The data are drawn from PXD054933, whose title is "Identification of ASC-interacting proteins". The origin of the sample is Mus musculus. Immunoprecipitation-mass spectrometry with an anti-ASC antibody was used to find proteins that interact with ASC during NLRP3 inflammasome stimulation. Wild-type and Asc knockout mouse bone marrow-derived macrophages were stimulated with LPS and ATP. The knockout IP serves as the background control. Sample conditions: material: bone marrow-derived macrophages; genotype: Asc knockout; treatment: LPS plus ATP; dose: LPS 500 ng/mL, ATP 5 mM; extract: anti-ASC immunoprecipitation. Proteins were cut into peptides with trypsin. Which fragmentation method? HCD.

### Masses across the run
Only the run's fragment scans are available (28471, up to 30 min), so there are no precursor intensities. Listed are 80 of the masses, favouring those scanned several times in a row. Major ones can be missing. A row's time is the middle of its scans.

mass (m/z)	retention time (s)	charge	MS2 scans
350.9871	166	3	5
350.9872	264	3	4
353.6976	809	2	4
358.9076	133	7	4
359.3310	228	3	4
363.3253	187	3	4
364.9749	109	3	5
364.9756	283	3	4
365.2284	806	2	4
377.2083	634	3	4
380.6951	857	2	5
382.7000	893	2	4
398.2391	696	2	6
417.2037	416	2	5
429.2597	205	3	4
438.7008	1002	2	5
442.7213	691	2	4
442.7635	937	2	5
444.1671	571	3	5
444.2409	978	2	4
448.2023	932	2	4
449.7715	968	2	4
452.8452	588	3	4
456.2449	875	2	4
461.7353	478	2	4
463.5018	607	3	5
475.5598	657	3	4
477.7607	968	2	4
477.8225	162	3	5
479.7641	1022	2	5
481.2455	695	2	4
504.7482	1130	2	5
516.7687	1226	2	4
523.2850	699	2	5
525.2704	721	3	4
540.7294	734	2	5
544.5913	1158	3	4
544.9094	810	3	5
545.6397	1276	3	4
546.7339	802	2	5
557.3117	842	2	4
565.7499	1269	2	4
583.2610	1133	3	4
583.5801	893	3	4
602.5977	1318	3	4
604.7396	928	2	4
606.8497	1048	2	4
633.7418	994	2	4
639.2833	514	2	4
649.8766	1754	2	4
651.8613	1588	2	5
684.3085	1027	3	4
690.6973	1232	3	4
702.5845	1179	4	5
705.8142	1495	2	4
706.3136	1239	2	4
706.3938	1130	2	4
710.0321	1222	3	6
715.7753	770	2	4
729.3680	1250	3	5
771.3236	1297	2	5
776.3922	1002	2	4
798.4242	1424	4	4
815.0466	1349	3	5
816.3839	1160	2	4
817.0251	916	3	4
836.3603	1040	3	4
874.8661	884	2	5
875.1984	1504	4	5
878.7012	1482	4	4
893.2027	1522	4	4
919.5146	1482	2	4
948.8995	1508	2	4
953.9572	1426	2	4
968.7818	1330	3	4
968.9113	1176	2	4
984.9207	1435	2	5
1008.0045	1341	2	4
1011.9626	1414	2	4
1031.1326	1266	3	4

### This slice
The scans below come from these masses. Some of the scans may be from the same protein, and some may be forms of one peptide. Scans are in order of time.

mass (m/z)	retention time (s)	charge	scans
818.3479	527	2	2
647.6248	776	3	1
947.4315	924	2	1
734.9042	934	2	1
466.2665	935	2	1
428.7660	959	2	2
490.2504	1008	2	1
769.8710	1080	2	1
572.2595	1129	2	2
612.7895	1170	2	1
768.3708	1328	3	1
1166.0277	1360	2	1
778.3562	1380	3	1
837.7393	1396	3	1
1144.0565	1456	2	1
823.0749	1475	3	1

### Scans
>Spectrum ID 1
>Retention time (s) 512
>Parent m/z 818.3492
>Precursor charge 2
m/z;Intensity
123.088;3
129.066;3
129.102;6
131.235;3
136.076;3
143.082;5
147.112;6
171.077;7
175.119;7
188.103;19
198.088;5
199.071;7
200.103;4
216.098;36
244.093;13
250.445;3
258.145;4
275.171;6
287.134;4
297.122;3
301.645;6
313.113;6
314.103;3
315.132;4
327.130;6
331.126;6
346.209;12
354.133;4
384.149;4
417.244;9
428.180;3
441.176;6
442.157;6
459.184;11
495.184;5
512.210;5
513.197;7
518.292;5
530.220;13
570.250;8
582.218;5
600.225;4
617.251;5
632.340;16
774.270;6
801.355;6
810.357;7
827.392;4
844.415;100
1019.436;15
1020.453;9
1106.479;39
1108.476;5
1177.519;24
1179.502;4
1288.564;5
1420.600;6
Peptide call: NTDQAS(+27.99)M(+15.99)PDNTAAQK
Probability correct: 90%
Protein: Myosin-9 (Myh9, Q8VDD5) (or a close relative)
Labelled peaks: [(129.102, "y1-H2O"), (143.082, "AA internal"), (147.112, "y1"), (188.103, "a2"), (198.088, "b2-H2O"), (199.071, "b2-NH3"), (200.103, "QA internal"), (216.098, "b2"), (244.093, "DQ internal"), (258.145, "y2-NH3"), (275.171, "y2"), (287.134, "NTA internal"), (313.113, "b3-H2O"), (315.132, "DQA internal"), (327.130, "PDN internal"), (331.126, "b3"), (346.209, "y3"), (417.244, "y4"), (428.180, "PDNT internal"), (441.176, "b4-H2O"), (442.157, "b4-NH3"), (459.184, "b4"), (512.210, "b5-H2O"), (513.197, "b5-NH3"), (518.292, "y5"), (530.220, "b5"), (570.250, "PDNTAA internal"), (632.340, "y6"), (774.270, "b7-H2O"), (827.392, "y8-NH3"), (844.415, "y8"), (1106.479, "y10"), (1177.519, "y11"), (1420.600, "y13")]

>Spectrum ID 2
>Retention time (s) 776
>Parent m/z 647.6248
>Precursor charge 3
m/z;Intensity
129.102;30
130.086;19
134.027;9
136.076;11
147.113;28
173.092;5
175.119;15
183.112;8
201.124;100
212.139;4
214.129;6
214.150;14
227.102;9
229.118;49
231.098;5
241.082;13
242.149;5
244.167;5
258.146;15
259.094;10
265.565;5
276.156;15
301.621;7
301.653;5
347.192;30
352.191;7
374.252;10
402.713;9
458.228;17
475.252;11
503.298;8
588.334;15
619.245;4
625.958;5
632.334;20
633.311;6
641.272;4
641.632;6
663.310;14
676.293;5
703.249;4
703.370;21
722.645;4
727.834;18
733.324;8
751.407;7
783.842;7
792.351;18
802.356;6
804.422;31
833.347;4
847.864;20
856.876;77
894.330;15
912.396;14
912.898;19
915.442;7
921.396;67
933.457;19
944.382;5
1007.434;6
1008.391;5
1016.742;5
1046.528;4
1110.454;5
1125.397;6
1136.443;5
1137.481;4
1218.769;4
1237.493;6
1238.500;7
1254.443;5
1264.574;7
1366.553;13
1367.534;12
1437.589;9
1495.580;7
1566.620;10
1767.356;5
Peptide call: VEEEEERC[+58.0055]QYLQAEK
Probability correct: 90%
Protein: Myosin-9 (Myh9, Q8VDD5)
Labelled peaks: [(129.102, "y1-H2O"), (130.086, "y1-NH3"), (136.076, "immonium Y"), (147.113, "y1"), (201.124, "a2"), (229.118, "b2"), (231.098, "EE-CO internal"), (241.082, "EE-H2O internal"), (242.149, "LQ internal"), (258.146, "y2-H2O"), (259.094, "EE internal"), (276.156, "y2"), (347.192, "y3"), (458.228, "y4-NH3"), (475.252, "y4"), (588.334, "y5"), (663.310, "y10++"), (727.834, "y11++"), (751.407, "y6"), (783.842, "y12-NH3++"), (792.351, "y12++"), (833.347, "b13++"), (847.864, "y13-H2O++"), (856.876, "y13++"), (912.396, "y14-H2O++"), (912.898, "y14-H2O++ iso1"), (921.396, "y14++")]

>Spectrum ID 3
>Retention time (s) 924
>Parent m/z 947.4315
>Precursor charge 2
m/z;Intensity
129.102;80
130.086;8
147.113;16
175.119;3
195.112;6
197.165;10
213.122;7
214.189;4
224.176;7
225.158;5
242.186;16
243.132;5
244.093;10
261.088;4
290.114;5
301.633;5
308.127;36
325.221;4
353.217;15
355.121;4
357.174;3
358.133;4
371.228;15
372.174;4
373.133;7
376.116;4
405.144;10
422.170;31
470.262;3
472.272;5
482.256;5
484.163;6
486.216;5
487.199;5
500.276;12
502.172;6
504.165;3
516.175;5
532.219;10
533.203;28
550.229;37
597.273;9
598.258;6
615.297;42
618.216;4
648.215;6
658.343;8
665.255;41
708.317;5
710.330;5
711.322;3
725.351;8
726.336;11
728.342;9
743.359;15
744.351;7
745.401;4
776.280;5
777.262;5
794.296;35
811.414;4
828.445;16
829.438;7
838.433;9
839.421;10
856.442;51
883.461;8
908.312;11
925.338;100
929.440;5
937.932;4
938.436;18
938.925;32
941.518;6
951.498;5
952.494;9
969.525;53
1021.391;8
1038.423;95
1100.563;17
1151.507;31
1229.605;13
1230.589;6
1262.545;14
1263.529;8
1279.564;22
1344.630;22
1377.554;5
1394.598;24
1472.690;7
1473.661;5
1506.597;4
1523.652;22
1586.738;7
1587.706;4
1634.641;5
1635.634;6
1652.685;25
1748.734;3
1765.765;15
Peptide call: KLEEDQIIMEDQNC[+58.0055]K
Probability correct: 90%
Protein: Myosin-9 (Myh9, Q8VDD5)
Labelled peaks: [(129.102, "y1-H2O"), (130.086, "y1-NH3"), (147.113, "y1"), (214.189, "a2"), (224.176, "b2-H2O"), (225.158, "b2-NH3"), (242.186, "b2"), (243.132, "LE internal"), (244.093, "DQ internal"), (290.114, "y2-H2O"), (308.127, "y2"), (353.217, "b3-H2O"), (357.174, "DQI internal"), (358.133, "DQN internal"), (371.228, "b3"), (372.174, "LEE internal"), (373.133, "EDQ internal"), (376.116, "MED internal"), (405.144, "y3-NH3"), (422.170, "y3"), (470.262, "DQII internal"), (482.256, "b4-H2O"), (486.216, "EDQI internal"), (500.276, "b4"), (532.219, "y4-H2O"), (533.203, "y4-NH3"), (550.229, "y4"), (615.297, "b5"), (665.255, "y5"), (725.351, "b6-H2O"), (726.336, "b6-NH3"), (728.342, "b12-NH3++"), (743.359, "b6"), (776.280, "y6-H2O"), (794.296, "y6"), (828.445, "a7"), (838.433, "b7-H2O"), (839.421, "b7-NH3"), (856.442, "b7"), (908.312, "y7-NH3"), (925.338, "y7"), (938.436, "p-H2O++"), (938.925, "p-NH3++"), (952.494, "b8-NH3"), (969.525, "b8"), (1021.391, "y8-NH3"), (1038.423, "y8"), (1100.563, "b9"), (1151.507, "y9"), (1229.605, "b10"), (1262.545, "y10-NH3"), (1279.564, "y10"), (1344.630, "b11"), (1377.554, "y11-NH3"), (1394.598, "y11"), (1472.690, "b12"), (1506.597, "y12-NH3"), (1586.738, "b13"), (1635.634, "y13-NH3"), (1652.685, "y13"), (1748.734, "y14-NH3"), (1765.765, "y14")]

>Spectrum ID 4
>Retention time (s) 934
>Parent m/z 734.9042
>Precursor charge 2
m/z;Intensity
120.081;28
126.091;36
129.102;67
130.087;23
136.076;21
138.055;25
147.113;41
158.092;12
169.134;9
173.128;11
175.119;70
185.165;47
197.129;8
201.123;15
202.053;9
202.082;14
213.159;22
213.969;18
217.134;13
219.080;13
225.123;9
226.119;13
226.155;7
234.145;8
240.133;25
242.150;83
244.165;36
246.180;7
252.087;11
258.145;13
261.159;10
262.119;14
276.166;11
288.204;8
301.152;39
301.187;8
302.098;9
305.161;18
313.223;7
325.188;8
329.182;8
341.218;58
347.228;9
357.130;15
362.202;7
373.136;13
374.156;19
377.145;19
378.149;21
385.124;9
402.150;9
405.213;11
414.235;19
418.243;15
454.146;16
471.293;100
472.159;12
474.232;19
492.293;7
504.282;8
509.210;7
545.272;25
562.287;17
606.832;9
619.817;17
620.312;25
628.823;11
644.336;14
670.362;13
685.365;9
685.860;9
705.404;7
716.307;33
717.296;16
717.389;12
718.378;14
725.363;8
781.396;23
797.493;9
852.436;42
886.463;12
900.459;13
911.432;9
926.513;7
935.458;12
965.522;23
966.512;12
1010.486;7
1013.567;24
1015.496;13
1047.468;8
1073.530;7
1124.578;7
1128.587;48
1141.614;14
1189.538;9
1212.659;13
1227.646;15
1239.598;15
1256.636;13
Peptide call: VIQYLAHVASSH(+15.99)K
Probability correct: 70%
Protein: Myosin-9 (Myh9, Q8VDD5) (or a close relative), if the peptide is right
Labelled peaks: [(129.102, "y1-H2O"), (130.087, "y1-NH3"), (136.076, "immonium Y"), (147.113, "y1"), (185.165, "a2"), (213.159, "b2"), (240.133, "VAS-H2O internal"), (258.145, "VAS internal"), (313.223, "a3"), (341.218, "b3"), (405.213, "IQY internal"), (474.232, "y4"), (504.282, "b4"), (545.272, "y5"), (619.817, "y11-H2O++"), (620.312, "y11-NH3++"), (628.823, "y11++"), (644.336, "y6"), (685.365, "y12++"), (685.860, "y12++ iso1"), (781.396, "y7"), (852.436, "y8"), (965.522, "y9"), (1128.587, "y10"), (1256.636, "y11")]

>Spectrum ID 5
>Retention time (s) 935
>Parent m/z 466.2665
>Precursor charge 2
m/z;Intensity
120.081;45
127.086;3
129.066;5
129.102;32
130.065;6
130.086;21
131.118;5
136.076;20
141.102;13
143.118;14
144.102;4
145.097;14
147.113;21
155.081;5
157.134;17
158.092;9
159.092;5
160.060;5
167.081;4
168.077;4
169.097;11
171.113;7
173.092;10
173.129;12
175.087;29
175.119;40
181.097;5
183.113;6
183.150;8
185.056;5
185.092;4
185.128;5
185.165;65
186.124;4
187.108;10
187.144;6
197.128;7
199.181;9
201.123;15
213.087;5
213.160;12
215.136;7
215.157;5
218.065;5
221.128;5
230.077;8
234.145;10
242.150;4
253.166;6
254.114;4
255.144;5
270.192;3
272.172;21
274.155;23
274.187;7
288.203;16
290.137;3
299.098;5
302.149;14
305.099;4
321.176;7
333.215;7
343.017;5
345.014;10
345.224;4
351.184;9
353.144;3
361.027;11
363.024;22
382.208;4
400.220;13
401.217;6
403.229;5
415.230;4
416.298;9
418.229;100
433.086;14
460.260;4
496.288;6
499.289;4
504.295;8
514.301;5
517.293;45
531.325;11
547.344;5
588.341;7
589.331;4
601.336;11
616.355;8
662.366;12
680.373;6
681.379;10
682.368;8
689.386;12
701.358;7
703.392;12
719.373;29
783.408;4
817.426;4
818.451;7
Peptide call: LVW(+15.99)VPSSK
Probability correct: 90%
Protein: Myosin-9 (Myh9, Q8VDD5)
Labelled peaks: [(129.102, "y1-H2O"), (130.086, "y1-NH3"), (147.113, "y1"), (159.092, "immonium W"), (185.165, "a2"), (213.160, "b2"), (234.145, "y2"), (321.176, "y3"), (351.184, "y6-H2O++"), (400.220, "y4-H2O"), (401.217, "VW(+15.99)V internal"), (415.230, "b3"), (418.229, "y4"), (496.288, "b4-H2O"), (499.289, "y5-H2O"), (514.301, "b4"), (517.293, "y5"), (680.373, "b6-H2O"), (701.358, "y6-H2O"), (719.373, "y6")]

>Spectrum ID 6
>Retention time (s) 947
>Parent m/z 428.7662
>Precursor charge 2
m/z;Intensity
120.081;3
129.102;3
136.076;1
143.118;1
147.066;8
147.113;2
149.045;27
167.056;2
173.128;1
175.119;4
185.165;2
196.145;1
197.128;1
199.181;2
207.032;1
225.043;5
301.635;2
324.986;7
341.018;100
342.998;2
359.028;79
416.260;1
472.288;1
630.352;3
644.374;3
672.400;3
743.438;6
Peptide call: LVLDQLR
Probability correct: 70%
Protein: Myosin-9 (Myh9, Q8VDD5) (or a close relative), if the peptide is right
Labelled peaks: [(175.119, "y1"), (185.165, "a2"), (416.260, "y3"), (644.374, "y5"), (743.438, "y6")]

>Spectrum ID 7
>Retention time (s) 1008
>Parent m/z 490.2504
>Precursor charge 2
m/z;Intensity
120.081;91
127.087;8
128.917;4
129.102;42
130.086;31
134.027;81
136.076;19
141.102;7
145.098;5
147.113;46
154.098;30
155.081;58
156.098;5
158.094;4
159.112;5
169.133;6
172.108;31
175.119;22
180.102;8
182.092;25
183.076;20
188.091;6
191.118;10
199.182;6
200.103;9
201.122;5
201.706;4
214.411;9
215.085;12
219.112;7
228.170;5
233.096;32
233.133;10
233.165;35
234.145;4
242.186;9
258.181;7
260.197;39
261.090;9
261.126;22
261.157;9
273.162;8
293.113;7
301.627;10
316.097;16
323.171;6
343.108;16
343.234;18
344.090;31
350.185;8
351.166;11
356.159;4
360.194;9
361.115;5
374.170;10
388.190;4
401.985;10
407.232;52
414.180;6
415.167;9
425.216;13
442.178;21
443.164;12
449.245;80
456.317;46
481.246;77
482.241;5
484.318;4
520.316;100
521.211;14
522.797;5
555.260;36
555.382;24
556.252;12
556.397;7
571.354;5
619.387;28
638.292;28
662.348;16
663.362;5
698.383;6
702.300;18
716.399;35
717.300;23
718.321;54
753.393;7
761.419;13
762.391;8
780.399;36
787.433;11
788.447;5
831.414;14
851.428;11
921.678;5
Peptide call: QAC[+58.0055]VLM[+15.9949]IK
Probability correct: 90%
Protein: Myosin-9 (Myh9, Q8VDD5)
Labelled peaks: [(129.102, "y1-H2O"), (130.086, "y1-NH3"), (147.113, "y1"), (172.108, "a2"), (182.092, "b2-H2O"), (183.076, "b2-NH3"), (200.103, "b2"), (242.186, "y2-H2O"), (260.197, "y2"), (343.108, "b3-H2O"), (343.234, "y3-CH4SO"), (344.090, "b3-NH3"), (360.194, "VLM[+15.9949] internal"), (361.115, "b3"), (407.232, "y3"), (442.178, "b4-H2O"), (443.164, "b4-NH3"), (456.317, "y4-CH4SO"), (481.246, "p-H2O++"), (520.316, "y4"), (521.211, "C[+58.0055]VLM[+15.9949] internal"), (555.260, "b5-H2O"), (619.387, "y5"), (702.300, "b6-H2O"), (716.399, "y6-CH4SO"), (780.399, "y6"), (787.433, "y7-CH4SO"), (851.428, "y7")]

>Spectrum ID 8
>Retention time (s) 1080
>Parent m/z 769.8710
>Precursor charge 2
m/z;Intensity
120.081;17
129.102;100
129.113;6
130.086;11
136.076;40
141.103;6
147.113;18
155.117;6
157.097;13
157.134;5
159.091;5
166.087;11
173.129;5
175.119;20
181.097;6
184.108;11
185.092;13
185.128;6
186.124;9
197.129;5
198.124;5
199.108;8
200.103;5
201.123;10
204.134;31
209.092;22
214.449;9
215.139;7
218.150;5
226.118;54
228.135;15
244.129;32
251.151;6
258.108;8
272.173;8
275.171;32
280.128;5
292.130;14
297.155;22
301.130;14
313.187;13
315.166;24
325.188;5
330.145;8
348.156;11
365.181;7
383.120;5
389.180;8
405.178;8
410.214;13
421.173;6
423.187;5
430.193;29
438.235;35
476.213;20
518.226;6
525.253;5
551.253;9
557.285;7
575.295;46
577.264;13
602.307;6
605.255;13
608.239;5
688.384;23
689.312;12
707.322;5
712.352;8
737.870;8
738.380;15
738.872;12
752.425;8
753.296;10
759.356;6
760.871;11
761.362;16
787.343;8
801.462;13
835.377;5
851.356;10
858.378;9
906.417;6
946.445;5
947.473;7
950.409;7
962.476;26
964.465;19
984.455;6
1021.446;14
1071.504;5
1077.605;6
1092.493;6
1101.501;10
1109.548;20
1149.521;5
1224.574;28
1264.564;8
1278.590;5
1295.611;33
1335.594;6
Peptide call: DKADFC[+58.0055]IIHYAGK
Probability correct: 90%
Protein: Myosin-9 (Myh9, Q8VDD5) (or a close relative)
Labelled peaks: [(120.081, "immonium F"), (129.102, "y1-H2O"), (130.086, "y1-NH3"), (136.076, "immonium Y"), (147.113, "y1"), (186.124, "y2-H2O"), (204.134, "y2"), (226.118, "b2-H2O"), (244.129, "b2"), (251.151, "IH internal"), (275.171, "y3"), (292.130, "YAG internal"), (297.155, "b3-H2O"), (301.130, "HY internal"), (315.166, "b3"), (430.193, "b4"), (438.235, "y4"), (525.253, "C[+58.0055]IIH internal"), (551.253, "b9++"), (575.295, "y5"), (577.264, "b5"), (688.384, "y6"), (712.352, "y12++"), (760.871, "p-H2O++"), (761.362, "p-NH3++"), (801.462, "y7"), (851.356, "b7"), (962.476, "y8"), (1101.501, "b9"), (1109.548, "y9"), (1224.574, "y10"), (1264.564, "b10"), (1278.590, "y11-NH3"), (1295.611, "y11"), (1335.594, "b11")]

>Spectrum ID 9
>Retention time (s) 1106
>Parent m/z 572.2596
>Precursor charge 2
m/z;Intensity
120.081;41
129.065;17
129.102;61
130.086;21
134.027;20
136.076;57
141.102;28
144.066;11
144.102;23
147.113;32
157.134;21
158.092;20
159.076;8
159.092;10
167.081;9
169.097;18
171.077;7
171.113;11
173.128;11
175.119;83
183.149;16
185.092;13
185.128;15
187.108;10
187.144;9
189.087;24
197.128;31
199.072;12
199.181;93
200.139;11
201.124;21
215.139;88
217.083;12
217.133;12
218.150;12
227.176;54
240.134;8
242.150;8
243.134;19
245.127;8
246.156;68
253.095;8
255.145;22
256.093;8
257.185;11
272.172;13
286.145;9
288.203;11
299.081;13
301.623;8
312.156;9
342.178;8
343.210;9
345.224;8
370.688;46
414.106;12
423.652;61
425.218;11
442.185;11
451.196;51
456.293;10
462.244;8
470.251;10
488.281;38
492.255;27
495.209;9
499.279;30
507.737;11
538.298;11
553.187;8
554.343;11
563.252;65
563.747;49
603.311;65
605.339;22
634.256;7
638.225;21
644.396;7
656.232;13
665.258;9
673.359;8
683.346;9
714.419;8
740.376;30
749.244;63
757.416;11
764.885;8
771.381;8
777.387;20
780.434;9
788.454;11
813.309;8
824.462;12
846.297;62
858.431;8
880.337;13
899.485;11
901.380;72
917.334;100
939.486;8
Peptide call: EIC[+58.0055]HDLEAR
Probability correct: 90%
Protein: Myosin-9 (Myh9, Q8VDD5)
Labelled peaks: [(158.092, "y1-NH3"), (175.119, "y1"), (215.139, "a2"), (243.134, "b2"), (246.156, "y2"), (370.688, "y6++"), (414.106, "C[+58.0055]HD internal"), (451.196, "y7++"), (488.281, "y4"), (507.737, "y8++"), (563.252, "p-H2O++"), (563.747, "p-NH3++"), (603.311, "y5"), (638.225, "b5-H2O"), (656.232, "b5"), (740.376, "y6"), (901.380, "y7")]

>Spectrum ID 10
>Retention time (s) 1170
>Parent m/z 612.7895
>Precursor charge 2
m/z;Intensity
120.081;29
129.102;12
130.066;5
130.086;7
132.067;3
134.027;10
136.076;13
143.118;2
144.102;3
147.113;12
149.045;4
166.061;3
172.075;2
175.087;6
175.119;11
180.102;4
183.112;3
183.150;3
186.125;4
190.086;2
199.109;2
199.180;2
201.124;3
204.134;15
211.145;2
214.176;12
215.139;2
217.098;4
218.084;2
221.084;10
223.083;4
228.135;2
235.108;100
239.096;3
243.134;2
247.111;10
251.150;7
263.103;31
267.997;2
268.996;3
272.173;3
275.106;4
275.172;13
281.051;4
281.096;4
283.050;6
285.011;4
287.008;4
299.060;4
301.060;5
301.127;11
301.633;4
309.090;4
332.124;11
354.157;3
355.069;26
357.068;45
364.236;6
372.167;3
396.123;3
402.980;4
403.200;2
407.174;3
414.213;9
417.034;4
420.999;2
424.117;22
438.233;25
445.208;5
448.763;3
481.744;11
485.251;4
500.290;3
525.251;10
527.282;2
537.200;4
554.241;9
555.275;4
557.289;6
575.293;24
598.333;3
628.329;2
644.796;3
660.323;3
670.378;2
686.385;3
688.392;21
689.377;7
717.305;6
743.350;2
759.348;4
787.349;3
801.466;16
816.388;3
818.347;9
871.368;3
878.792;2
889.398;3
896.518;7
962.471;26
Against scan 8, this peptide measures about 314.16 Da lighter. The peaks in common include scan 8's y1, y2, y3, y4, y5, y7 and y8. Moved by the same mass, divided by the ion's charge: that scan's b5 to 263.103 (b2 here), b7 to 537.200 (b4 here), b9 to 787.349 (b6 here), y12++ to 555.275 (y9++ here).
Peptide call: DFC[+58.0055]IIHYAGK
Probability correct: 90%
Protein: Myosin-9 (Myh9, Q8VDD5) (or a close relative)
Labelled peaks: [(120.081, "immonium F"), (129.102, "y1-H2O"), (130.086, "y1-NH3"), (136.076, "immonium Y"), (147.113, "y1"), (186.125, "y2-H2O"), (204.134, "y2"), (235.108, "a2"), (247.111, "C[+58.0055]I-CO internal"), (251.150, "IH internal"), (263.103, "b2"), (275.106, "C[+58.0055]I internal"), (275.172, "y3"), (281.096, "FC[+58.0055]-CO internal"), (301.127, "HY internal"), (309.090, "FC[+58.0055] internal"), (364.236, "IIH internal"), (372.167, "HYA internal"), (396.123, "a3"), (414.213, "IHY internal"), (424.117, "b3"), (438.233, "y4"), (481.744, "y8++"), (485.251, "IHYA internal"), (525.251, "C[+58.0055]IIH internal"), (537.200, "b4"), (555.275, "y9++"), (575.293, "y5"), (759.348, "a6"), (787.349, "b6"), (801.466, "y7"), (962.471, "y8")]

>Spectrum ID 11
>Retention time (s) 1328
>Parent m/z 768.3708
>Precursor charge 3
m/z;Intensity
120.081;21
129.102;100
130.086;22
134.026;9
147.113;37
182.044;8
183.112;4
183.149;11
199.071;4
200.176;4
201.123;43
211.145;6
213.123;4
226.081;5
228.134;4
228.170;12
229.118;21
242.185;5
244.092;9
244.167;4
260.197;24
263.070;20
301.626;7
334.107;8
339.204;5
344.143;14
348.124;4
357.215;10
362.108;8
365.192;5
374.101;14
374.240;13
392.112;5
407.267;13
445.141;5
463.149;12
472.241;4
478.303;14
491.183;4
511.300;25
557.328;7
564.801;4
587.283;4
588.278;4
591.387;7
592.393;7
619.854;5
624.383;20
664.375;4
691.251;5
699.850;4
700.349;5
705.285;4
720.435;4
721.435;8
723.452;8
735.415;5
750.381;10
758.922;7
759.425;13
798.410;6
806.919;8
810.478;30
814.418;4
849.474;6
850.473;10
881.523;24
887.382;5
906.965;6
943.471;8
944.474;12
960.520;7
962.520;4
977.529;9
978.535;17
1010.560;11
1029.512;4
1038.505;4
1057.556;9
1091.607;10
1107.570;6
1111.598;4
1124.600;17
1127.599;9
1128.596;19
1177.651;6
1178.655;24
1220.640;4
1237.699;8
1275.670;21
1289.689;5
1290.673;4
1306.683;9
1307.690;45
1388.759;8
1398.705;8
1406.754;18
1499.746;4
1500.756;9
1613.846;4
Peptide call: VEDM[+15.9949]AELTC[+58.0055]LNEASVLHNLK
Probability correct: 90%
Protein: Myosin-9 (Myh9, Q8VDD5) (or a close relative)
Labelled peaks: [(129.102, "y1-H2O"), (130.086, "y1-NH3"), (147.113, "y1"), (201.123, "a2"), (229.118, "b2"), (242.185, "y2-H2O"), (260.197, "y2"), (334.107, "DM[+15.9949]A internal"), (344.143, "b3"), (348.124, "M[+15.9949]AE internal"), (357.215, "y3-NH3"), (365.192, "LHN internal"), (374.101, "EDM[+15.9949]-H2O internal"), (374.240, "y3"), (392.112, "EDM[+15.9949] internal"), (463.149, "EDM[+15.9949]A internal"), (491.183, "b4"), (511.300, "y4"), (624.383, "y5"), (691.251, "b6"), (699.850, "y12++"), (700.349, "y12++ iso1"), (723.452, "y6"), (750.381, "y13++"), (798.410, "y14-NH3++"), (806.919, "y14++"), (810.478, "y7"), (881.523, "y8"), (887.382, "b8-H2O"), (906.965, "y16++"), (1010.560, "y9"), (1107.570, "y10-NH3"), (1124.600, "y10"), (1237.699, "y11"), (1398.705, "y12"), (1499.746, "y13")]
Looks chimeric with: KVESLQEEIAFLK, 2+, precursor 767.43. Ions: b2 228.170, y3 407.267, y4 478.303, b5 557.328, y5 591.387, y7 849.474, b8 943.471, y8 977.529, b10 1127.599, y10 1177.651, y11 1306.683

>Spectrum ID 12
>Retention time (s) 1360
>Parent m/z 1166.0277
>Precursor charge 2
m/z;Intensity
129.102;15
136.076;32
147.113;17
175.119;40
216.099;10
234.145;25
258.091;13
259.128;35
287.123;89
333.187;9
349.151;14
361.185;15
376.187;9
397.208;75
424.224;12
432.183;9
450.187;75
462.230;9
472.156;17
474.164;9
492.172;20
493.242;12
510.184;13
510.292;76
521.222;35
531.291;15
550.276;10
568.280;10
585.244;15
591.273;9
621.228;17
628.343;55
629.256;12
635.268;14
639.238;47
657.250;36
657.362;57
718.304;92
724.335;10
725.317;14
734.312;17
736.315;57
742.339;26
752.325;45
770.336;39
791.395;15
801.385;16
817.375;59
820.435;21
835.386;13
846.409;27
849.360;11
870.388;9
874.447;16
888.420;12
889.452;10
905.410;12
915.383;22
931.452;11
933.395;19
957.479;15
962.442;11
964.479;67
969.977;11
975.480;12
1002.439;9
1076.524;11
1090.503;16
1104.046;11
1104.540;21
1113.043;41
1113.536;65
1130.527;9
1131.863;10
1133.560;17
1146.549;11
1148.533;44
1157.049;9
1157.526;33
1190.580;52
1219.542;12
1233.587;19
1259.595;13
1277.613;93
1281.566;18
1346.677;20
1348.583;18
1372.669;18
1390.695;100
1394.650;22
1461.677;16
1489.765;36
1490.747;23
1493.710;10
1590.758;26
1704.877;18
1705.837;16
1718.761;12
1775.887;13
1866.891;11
Peptide call: no reliable match

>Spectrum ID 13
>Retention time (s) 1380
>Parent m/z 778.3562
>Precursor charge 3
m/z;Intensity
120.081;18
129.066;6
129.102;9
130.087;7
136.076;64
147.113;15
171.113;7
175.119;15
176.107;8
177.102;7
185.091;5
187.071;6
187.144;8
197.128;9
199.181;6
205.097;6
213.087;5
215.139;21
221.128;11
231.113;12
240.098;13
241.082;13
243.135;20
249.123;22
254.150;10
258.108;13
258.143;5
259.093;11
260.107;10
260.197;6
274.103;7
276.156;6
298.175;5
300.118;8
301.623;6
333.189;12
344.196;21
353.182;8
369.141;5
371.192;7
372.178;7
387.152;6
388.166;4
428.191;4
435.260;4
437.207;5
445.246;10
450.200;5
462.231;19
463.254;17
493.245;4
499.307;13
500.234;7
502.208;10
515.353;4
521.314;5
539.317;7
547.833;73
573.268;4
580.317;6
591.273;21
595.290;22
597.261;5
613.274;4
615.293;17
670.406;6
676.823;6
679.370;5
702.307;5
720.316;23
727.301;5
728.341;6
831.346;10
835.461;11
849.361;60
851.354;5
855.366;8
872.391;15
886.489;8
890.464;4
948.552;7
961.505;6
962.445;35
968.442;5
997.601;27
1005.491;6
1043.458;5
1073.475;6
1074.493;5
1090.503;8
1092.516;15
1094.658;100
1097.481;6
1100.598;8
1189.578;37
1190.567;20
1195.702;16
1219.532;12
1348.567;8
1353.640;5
Peptide call: MQQNIQELEEQLEEEESAR
Probability correct: 99%
Protein: Myosin-9 (Myh9, Q8VDD5)
Labelled peaks: [(175.119, "y1"), (260.107, "b2"), (333.189, "y3"), (353.182, "IQE-H2O internal"), (369.141, "EEQ-H2O internal"), (371.192, "IQE internal"), (372.178, "ELE internal"), (387.152, "EEQ internal"), (388.166, "b3"), (462.231, "y4"), (500.234, "QELE internal"), (502.208, "b4"), (573.268, "y5-H2O"), (591.273, "y5"), (615.293, "b5"), (702.307, "y6-H2O"), (720.316, "y6"), (831.346, "y7-H2O"), (849.361, "y7"), (855.366, "b7-NH3"), (872.391, "b7"), (962.445, "y8"), (1073.475, "y9-NH3"), (1090.503, "y9"), (1092.516, "y18-H2O++")]

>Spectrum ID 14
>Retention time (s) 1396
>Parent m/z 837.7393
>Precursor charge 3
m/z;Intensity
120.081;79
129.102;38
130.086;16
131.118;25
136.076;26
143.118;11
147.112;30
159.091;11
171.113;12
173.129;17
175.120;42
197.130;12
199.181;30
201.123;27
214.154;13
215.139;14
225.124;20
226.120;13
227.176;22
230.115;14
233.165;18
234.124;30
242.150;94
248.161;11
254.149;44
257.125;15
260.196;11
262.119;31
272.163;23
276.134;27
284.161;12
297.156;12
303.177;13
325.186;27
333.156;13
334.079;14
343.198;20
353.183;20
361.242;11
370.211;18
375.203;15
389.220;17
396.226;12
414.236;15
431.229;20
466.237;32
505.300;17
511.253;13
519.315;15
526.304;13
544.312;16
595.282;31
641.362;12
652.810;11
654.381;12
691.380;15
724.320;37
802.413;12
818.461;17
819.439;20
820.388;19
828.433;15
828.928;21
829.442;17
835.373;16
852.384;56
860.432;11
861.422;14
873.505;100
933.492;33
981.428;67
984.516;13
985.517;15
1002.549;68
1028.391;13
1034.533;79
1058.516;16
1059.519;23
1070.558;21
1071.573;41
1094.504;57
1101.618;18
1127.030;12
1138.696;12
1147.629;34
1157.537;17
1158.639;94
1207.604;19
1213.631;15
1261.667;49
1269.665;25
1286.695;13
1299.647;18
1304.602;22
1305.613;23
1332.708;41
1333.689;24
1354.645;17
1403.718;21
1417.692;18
Peptide call: LQQLFNHT(+27.99)M(+15.99)FILEQEEYQR
Probability correct: 75%
Competing matches: LQQLFNH(+15.99)T(+27.99)MFILEQEEYQR, 5%
The site of the modification is ambiguous.
Protein: Myosin-9 (Myh9, Q8VDD5) (or a close relative)
Labelled peaks, assuming the first: [(120.081, "immonium F"), (136.076, "immonium Y"), (175.120, "y1"), (214.154, "a2"), (225.124, "b2-NH3"), (242.150, "b2"), (303.177, "y2"), (353.183, "b3-NH3"), (370.211, "b3"), (375.203, "LFN internal"), (389.220, "QLF internal"), (466.237, "y3"), (595.282, "y4"), (652.810, "b10++"), (724.320, "y5"), (835.373, "y6-NH3"), (852.384, "y6"), (981.428, "y7"), (1094.504, "y8"), (1127.030, "y17-NH3++"), (1157.537, "b9"), (1207.604, "y9"), (1304.602, "b10"), (1305.613, "b10 iso1"), (1354.645, "y10"), (1417.692, "b11")]

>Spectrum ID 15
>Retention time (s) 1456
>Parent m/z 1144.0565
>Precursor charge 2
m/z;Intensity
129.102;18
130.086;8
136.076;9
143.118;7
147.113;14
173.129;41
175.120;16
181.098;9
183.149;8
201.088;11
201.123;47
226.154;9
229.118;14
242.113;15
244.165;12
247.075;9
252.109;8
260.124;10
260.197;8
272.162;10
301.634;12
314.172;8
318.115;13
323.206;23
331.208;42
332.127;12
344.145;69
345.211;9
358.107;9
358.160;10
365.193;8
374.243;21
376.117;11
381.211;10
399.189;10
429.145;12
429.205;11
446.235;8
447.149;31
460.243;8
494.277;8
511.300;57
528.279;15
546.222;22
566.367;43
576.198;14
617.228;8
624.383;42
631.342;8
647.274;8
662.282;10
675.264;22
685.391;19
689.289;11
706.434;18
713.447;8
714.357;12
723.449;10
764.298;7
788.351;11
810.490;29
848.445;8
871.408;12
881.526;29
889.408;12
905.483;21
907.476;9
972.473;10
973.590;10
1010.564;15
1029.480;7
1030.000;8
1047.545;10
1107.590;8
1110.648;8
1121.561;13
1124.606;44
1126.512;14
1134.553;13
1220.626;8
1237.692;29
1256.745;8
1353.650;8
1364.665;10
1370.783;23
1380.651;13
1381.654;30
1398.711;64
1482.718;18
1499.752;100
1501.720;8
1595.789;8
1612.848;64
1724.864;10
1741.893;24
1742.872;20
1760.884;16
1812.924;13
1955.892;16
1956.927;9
Against scan 11, the neutral mass is about 15.99 Da lighter. The peaks in common include that scan's y6, y7, y8, y9, y10, y11, y12 and y13. Shifted by that mass: scan 11's b6 to 675.264.
Peptide call: VEDMAELTC[+58.0055]LNEASVLHNLK
Probability correct: 90%
Protein: Myosin-9 (Myh9, Q8VDD5) (or a close relative)
Labelled peaks: [(129.102, "y1-H2O"), (130.086, "y1-NH3"), (147.113, "y1"), (201.088, "AE internal"), (201.123, "a2"), (229.118, "b2"), (247.075, "DM internal"), (252.109, "HN internal"), (260.197, "y2"), (314.172, "AEL internal"), (318.115, "DMA internal"), (332.127, "MAE internal"), (344.145, "b3"), (358.107, "EDM-H2O internal"), (365.193, "LHN internal"), (374.243, "y3"), (376.117, "EDM internal"), (494.277, "y4-NH3"), (511.300, "y4"), (546.222, "b5"), (624.383, "y5"), (647.274, "a6"), (675.264, "b6"), (706.434, "y6-NH3"), (723.449, "y6"), (788.351, "b7"), (810.490, "y7"), (881.526, "y8"), (889.408, "b8"), (972.473, "y17++"), (1010.564, "y9"), (1030.000, "y18++"), (1107.590, "y10-NH3"), (1124.606, "y10"), (1237.692, "y11"), (1398.711, "y12"), (1482.718, "y13-NH3"), (1499.752, "y13"), (1595.789, "y14-NH3"), (1612.848, "y14"), (1724.864, "y15-NH3"), (1741.893, "y15"), (1812.924, "y16")]

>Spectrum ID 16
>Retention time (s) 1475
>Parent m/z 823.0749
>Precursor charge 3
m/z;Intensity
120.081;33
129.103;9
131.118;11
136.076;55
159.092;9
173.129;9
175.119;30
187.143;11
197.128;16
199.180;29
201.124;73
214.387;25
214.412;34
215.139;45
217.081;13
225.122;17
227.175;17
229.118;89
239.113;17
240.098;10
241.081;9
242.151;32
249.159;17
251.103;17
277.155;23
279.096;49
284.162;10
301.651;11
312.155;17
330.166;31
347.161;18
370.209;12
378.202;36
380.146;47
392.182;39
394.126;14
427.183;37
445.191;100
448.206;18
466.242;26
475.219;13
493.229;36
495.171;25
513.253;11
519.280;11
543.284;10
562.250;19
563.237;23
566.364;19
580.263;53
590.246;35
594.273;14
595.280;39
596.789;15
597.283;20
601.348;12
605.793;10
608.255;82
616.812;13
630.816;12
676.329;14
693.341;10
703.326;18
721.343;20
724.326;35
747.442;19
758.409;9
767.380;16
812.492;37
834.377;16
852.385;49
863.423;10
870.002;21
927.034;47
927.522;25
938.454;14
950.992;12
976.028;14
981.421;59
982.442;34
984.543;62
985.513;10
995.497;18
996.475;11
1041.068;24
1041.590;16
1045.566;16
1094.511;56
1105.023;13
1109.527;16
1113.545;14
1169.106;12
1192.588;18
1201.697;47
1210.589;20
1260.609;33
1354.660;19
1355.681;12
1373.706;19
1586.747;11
Peptide call: LQQLFNHTMFILEQEEYQR
Probability correct: 99%
Protein: Myosin-9 (Myh9, Q8VDD5) (or a close relative)
Labelled peaks: [(120.081, "immonium F"), (136.076, "immonium Y"), (175.119, "y1"), (225.122, "b2-NH3"), (242.151, "b2"), (370.209, "b3"), (466.242, "y3"), (595.280, "y4"), (630.816, "b10++"), (724.326, "y5"), (834.377, "y6-H2O"), (852.385, "y6"), (981.421, "y7"), (1094.511, "y8"), (1105.023, "y17-NH3++"), (1113.545, "b9"), (1260.609, "b10"), (1354.660, "y10"), (1355.681, "b11-H2O"), (1373.706, "b11"), (1586.747, "y12")]

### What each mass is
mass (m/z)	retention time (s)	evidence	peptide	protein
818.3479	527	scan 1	NTDQAS(+27.99)M(+15.99)PDNTAAQK	Myh9 (or a close relative)
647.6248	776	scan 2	VEEEEERC[+58.0055]QYLQAEK	Myh9
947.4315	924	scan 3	KLEEDQIIMEDQNC[+58.0055]K	Myh9
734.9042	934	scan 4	VIQYLAHVASSH(+15.99)K (uncertain)	Myh9 (or a close relative), if the peptide is right
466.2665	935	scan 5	LVW(+15.99)VPSSK	Myh9
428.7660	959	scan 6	LVLDQLR (uncertain)	Myh9 (or a close relative), if the peptide is right
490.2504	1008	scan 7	QAC[+58.0055]VLM[+15.9949]IK	Myh9
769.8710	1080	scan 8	DKADFC[+58.0055]IIHYAGK	Myh9 (or a close relative)
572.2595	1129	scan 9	EIC[+58.0055]HDLEAR	Myh9
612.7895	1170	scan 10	DFC[+58.0055]IIHYAGK	Myh9 (or a close relative)
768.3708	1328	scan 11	VEDM[+15.9949]AELTC[+58.0055]LNEASVLHNLK	Myh9 (or a close relative)
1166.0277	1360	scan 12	unassigned	-
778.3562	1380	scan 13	MQQNIQELEEQLEEEESAR	Myh9
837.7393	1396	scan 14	LQQLFNHT(+27.99)M(+15.99)FILEQEEYQR (site uncertain)	Myh9 (or a close relative)
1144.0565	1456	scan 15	VEDMAELTC[+58.0055]LNEASVLHNLK	Myh9 (or a close relative)
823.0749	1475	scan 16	LQQLFNHTMFILEQEEYQR	Myh9 (or a close relative)

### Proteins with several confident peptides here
- Scans 1, 2, 3, 5, 7, 8, 9, 10, 11, 13, 14, 15 and 16: 11 peptides of Myosin-9 (Myh9, Q8VDD5). These scans cover residues 31-38, 83-102, 359-373, 476-494, 564-576, 738-745, 915-938, 941-959 and 975-989 of its 1960 residues. 5 of the peptides could also come from a close relative. Scans 4 and 6 may belong here too.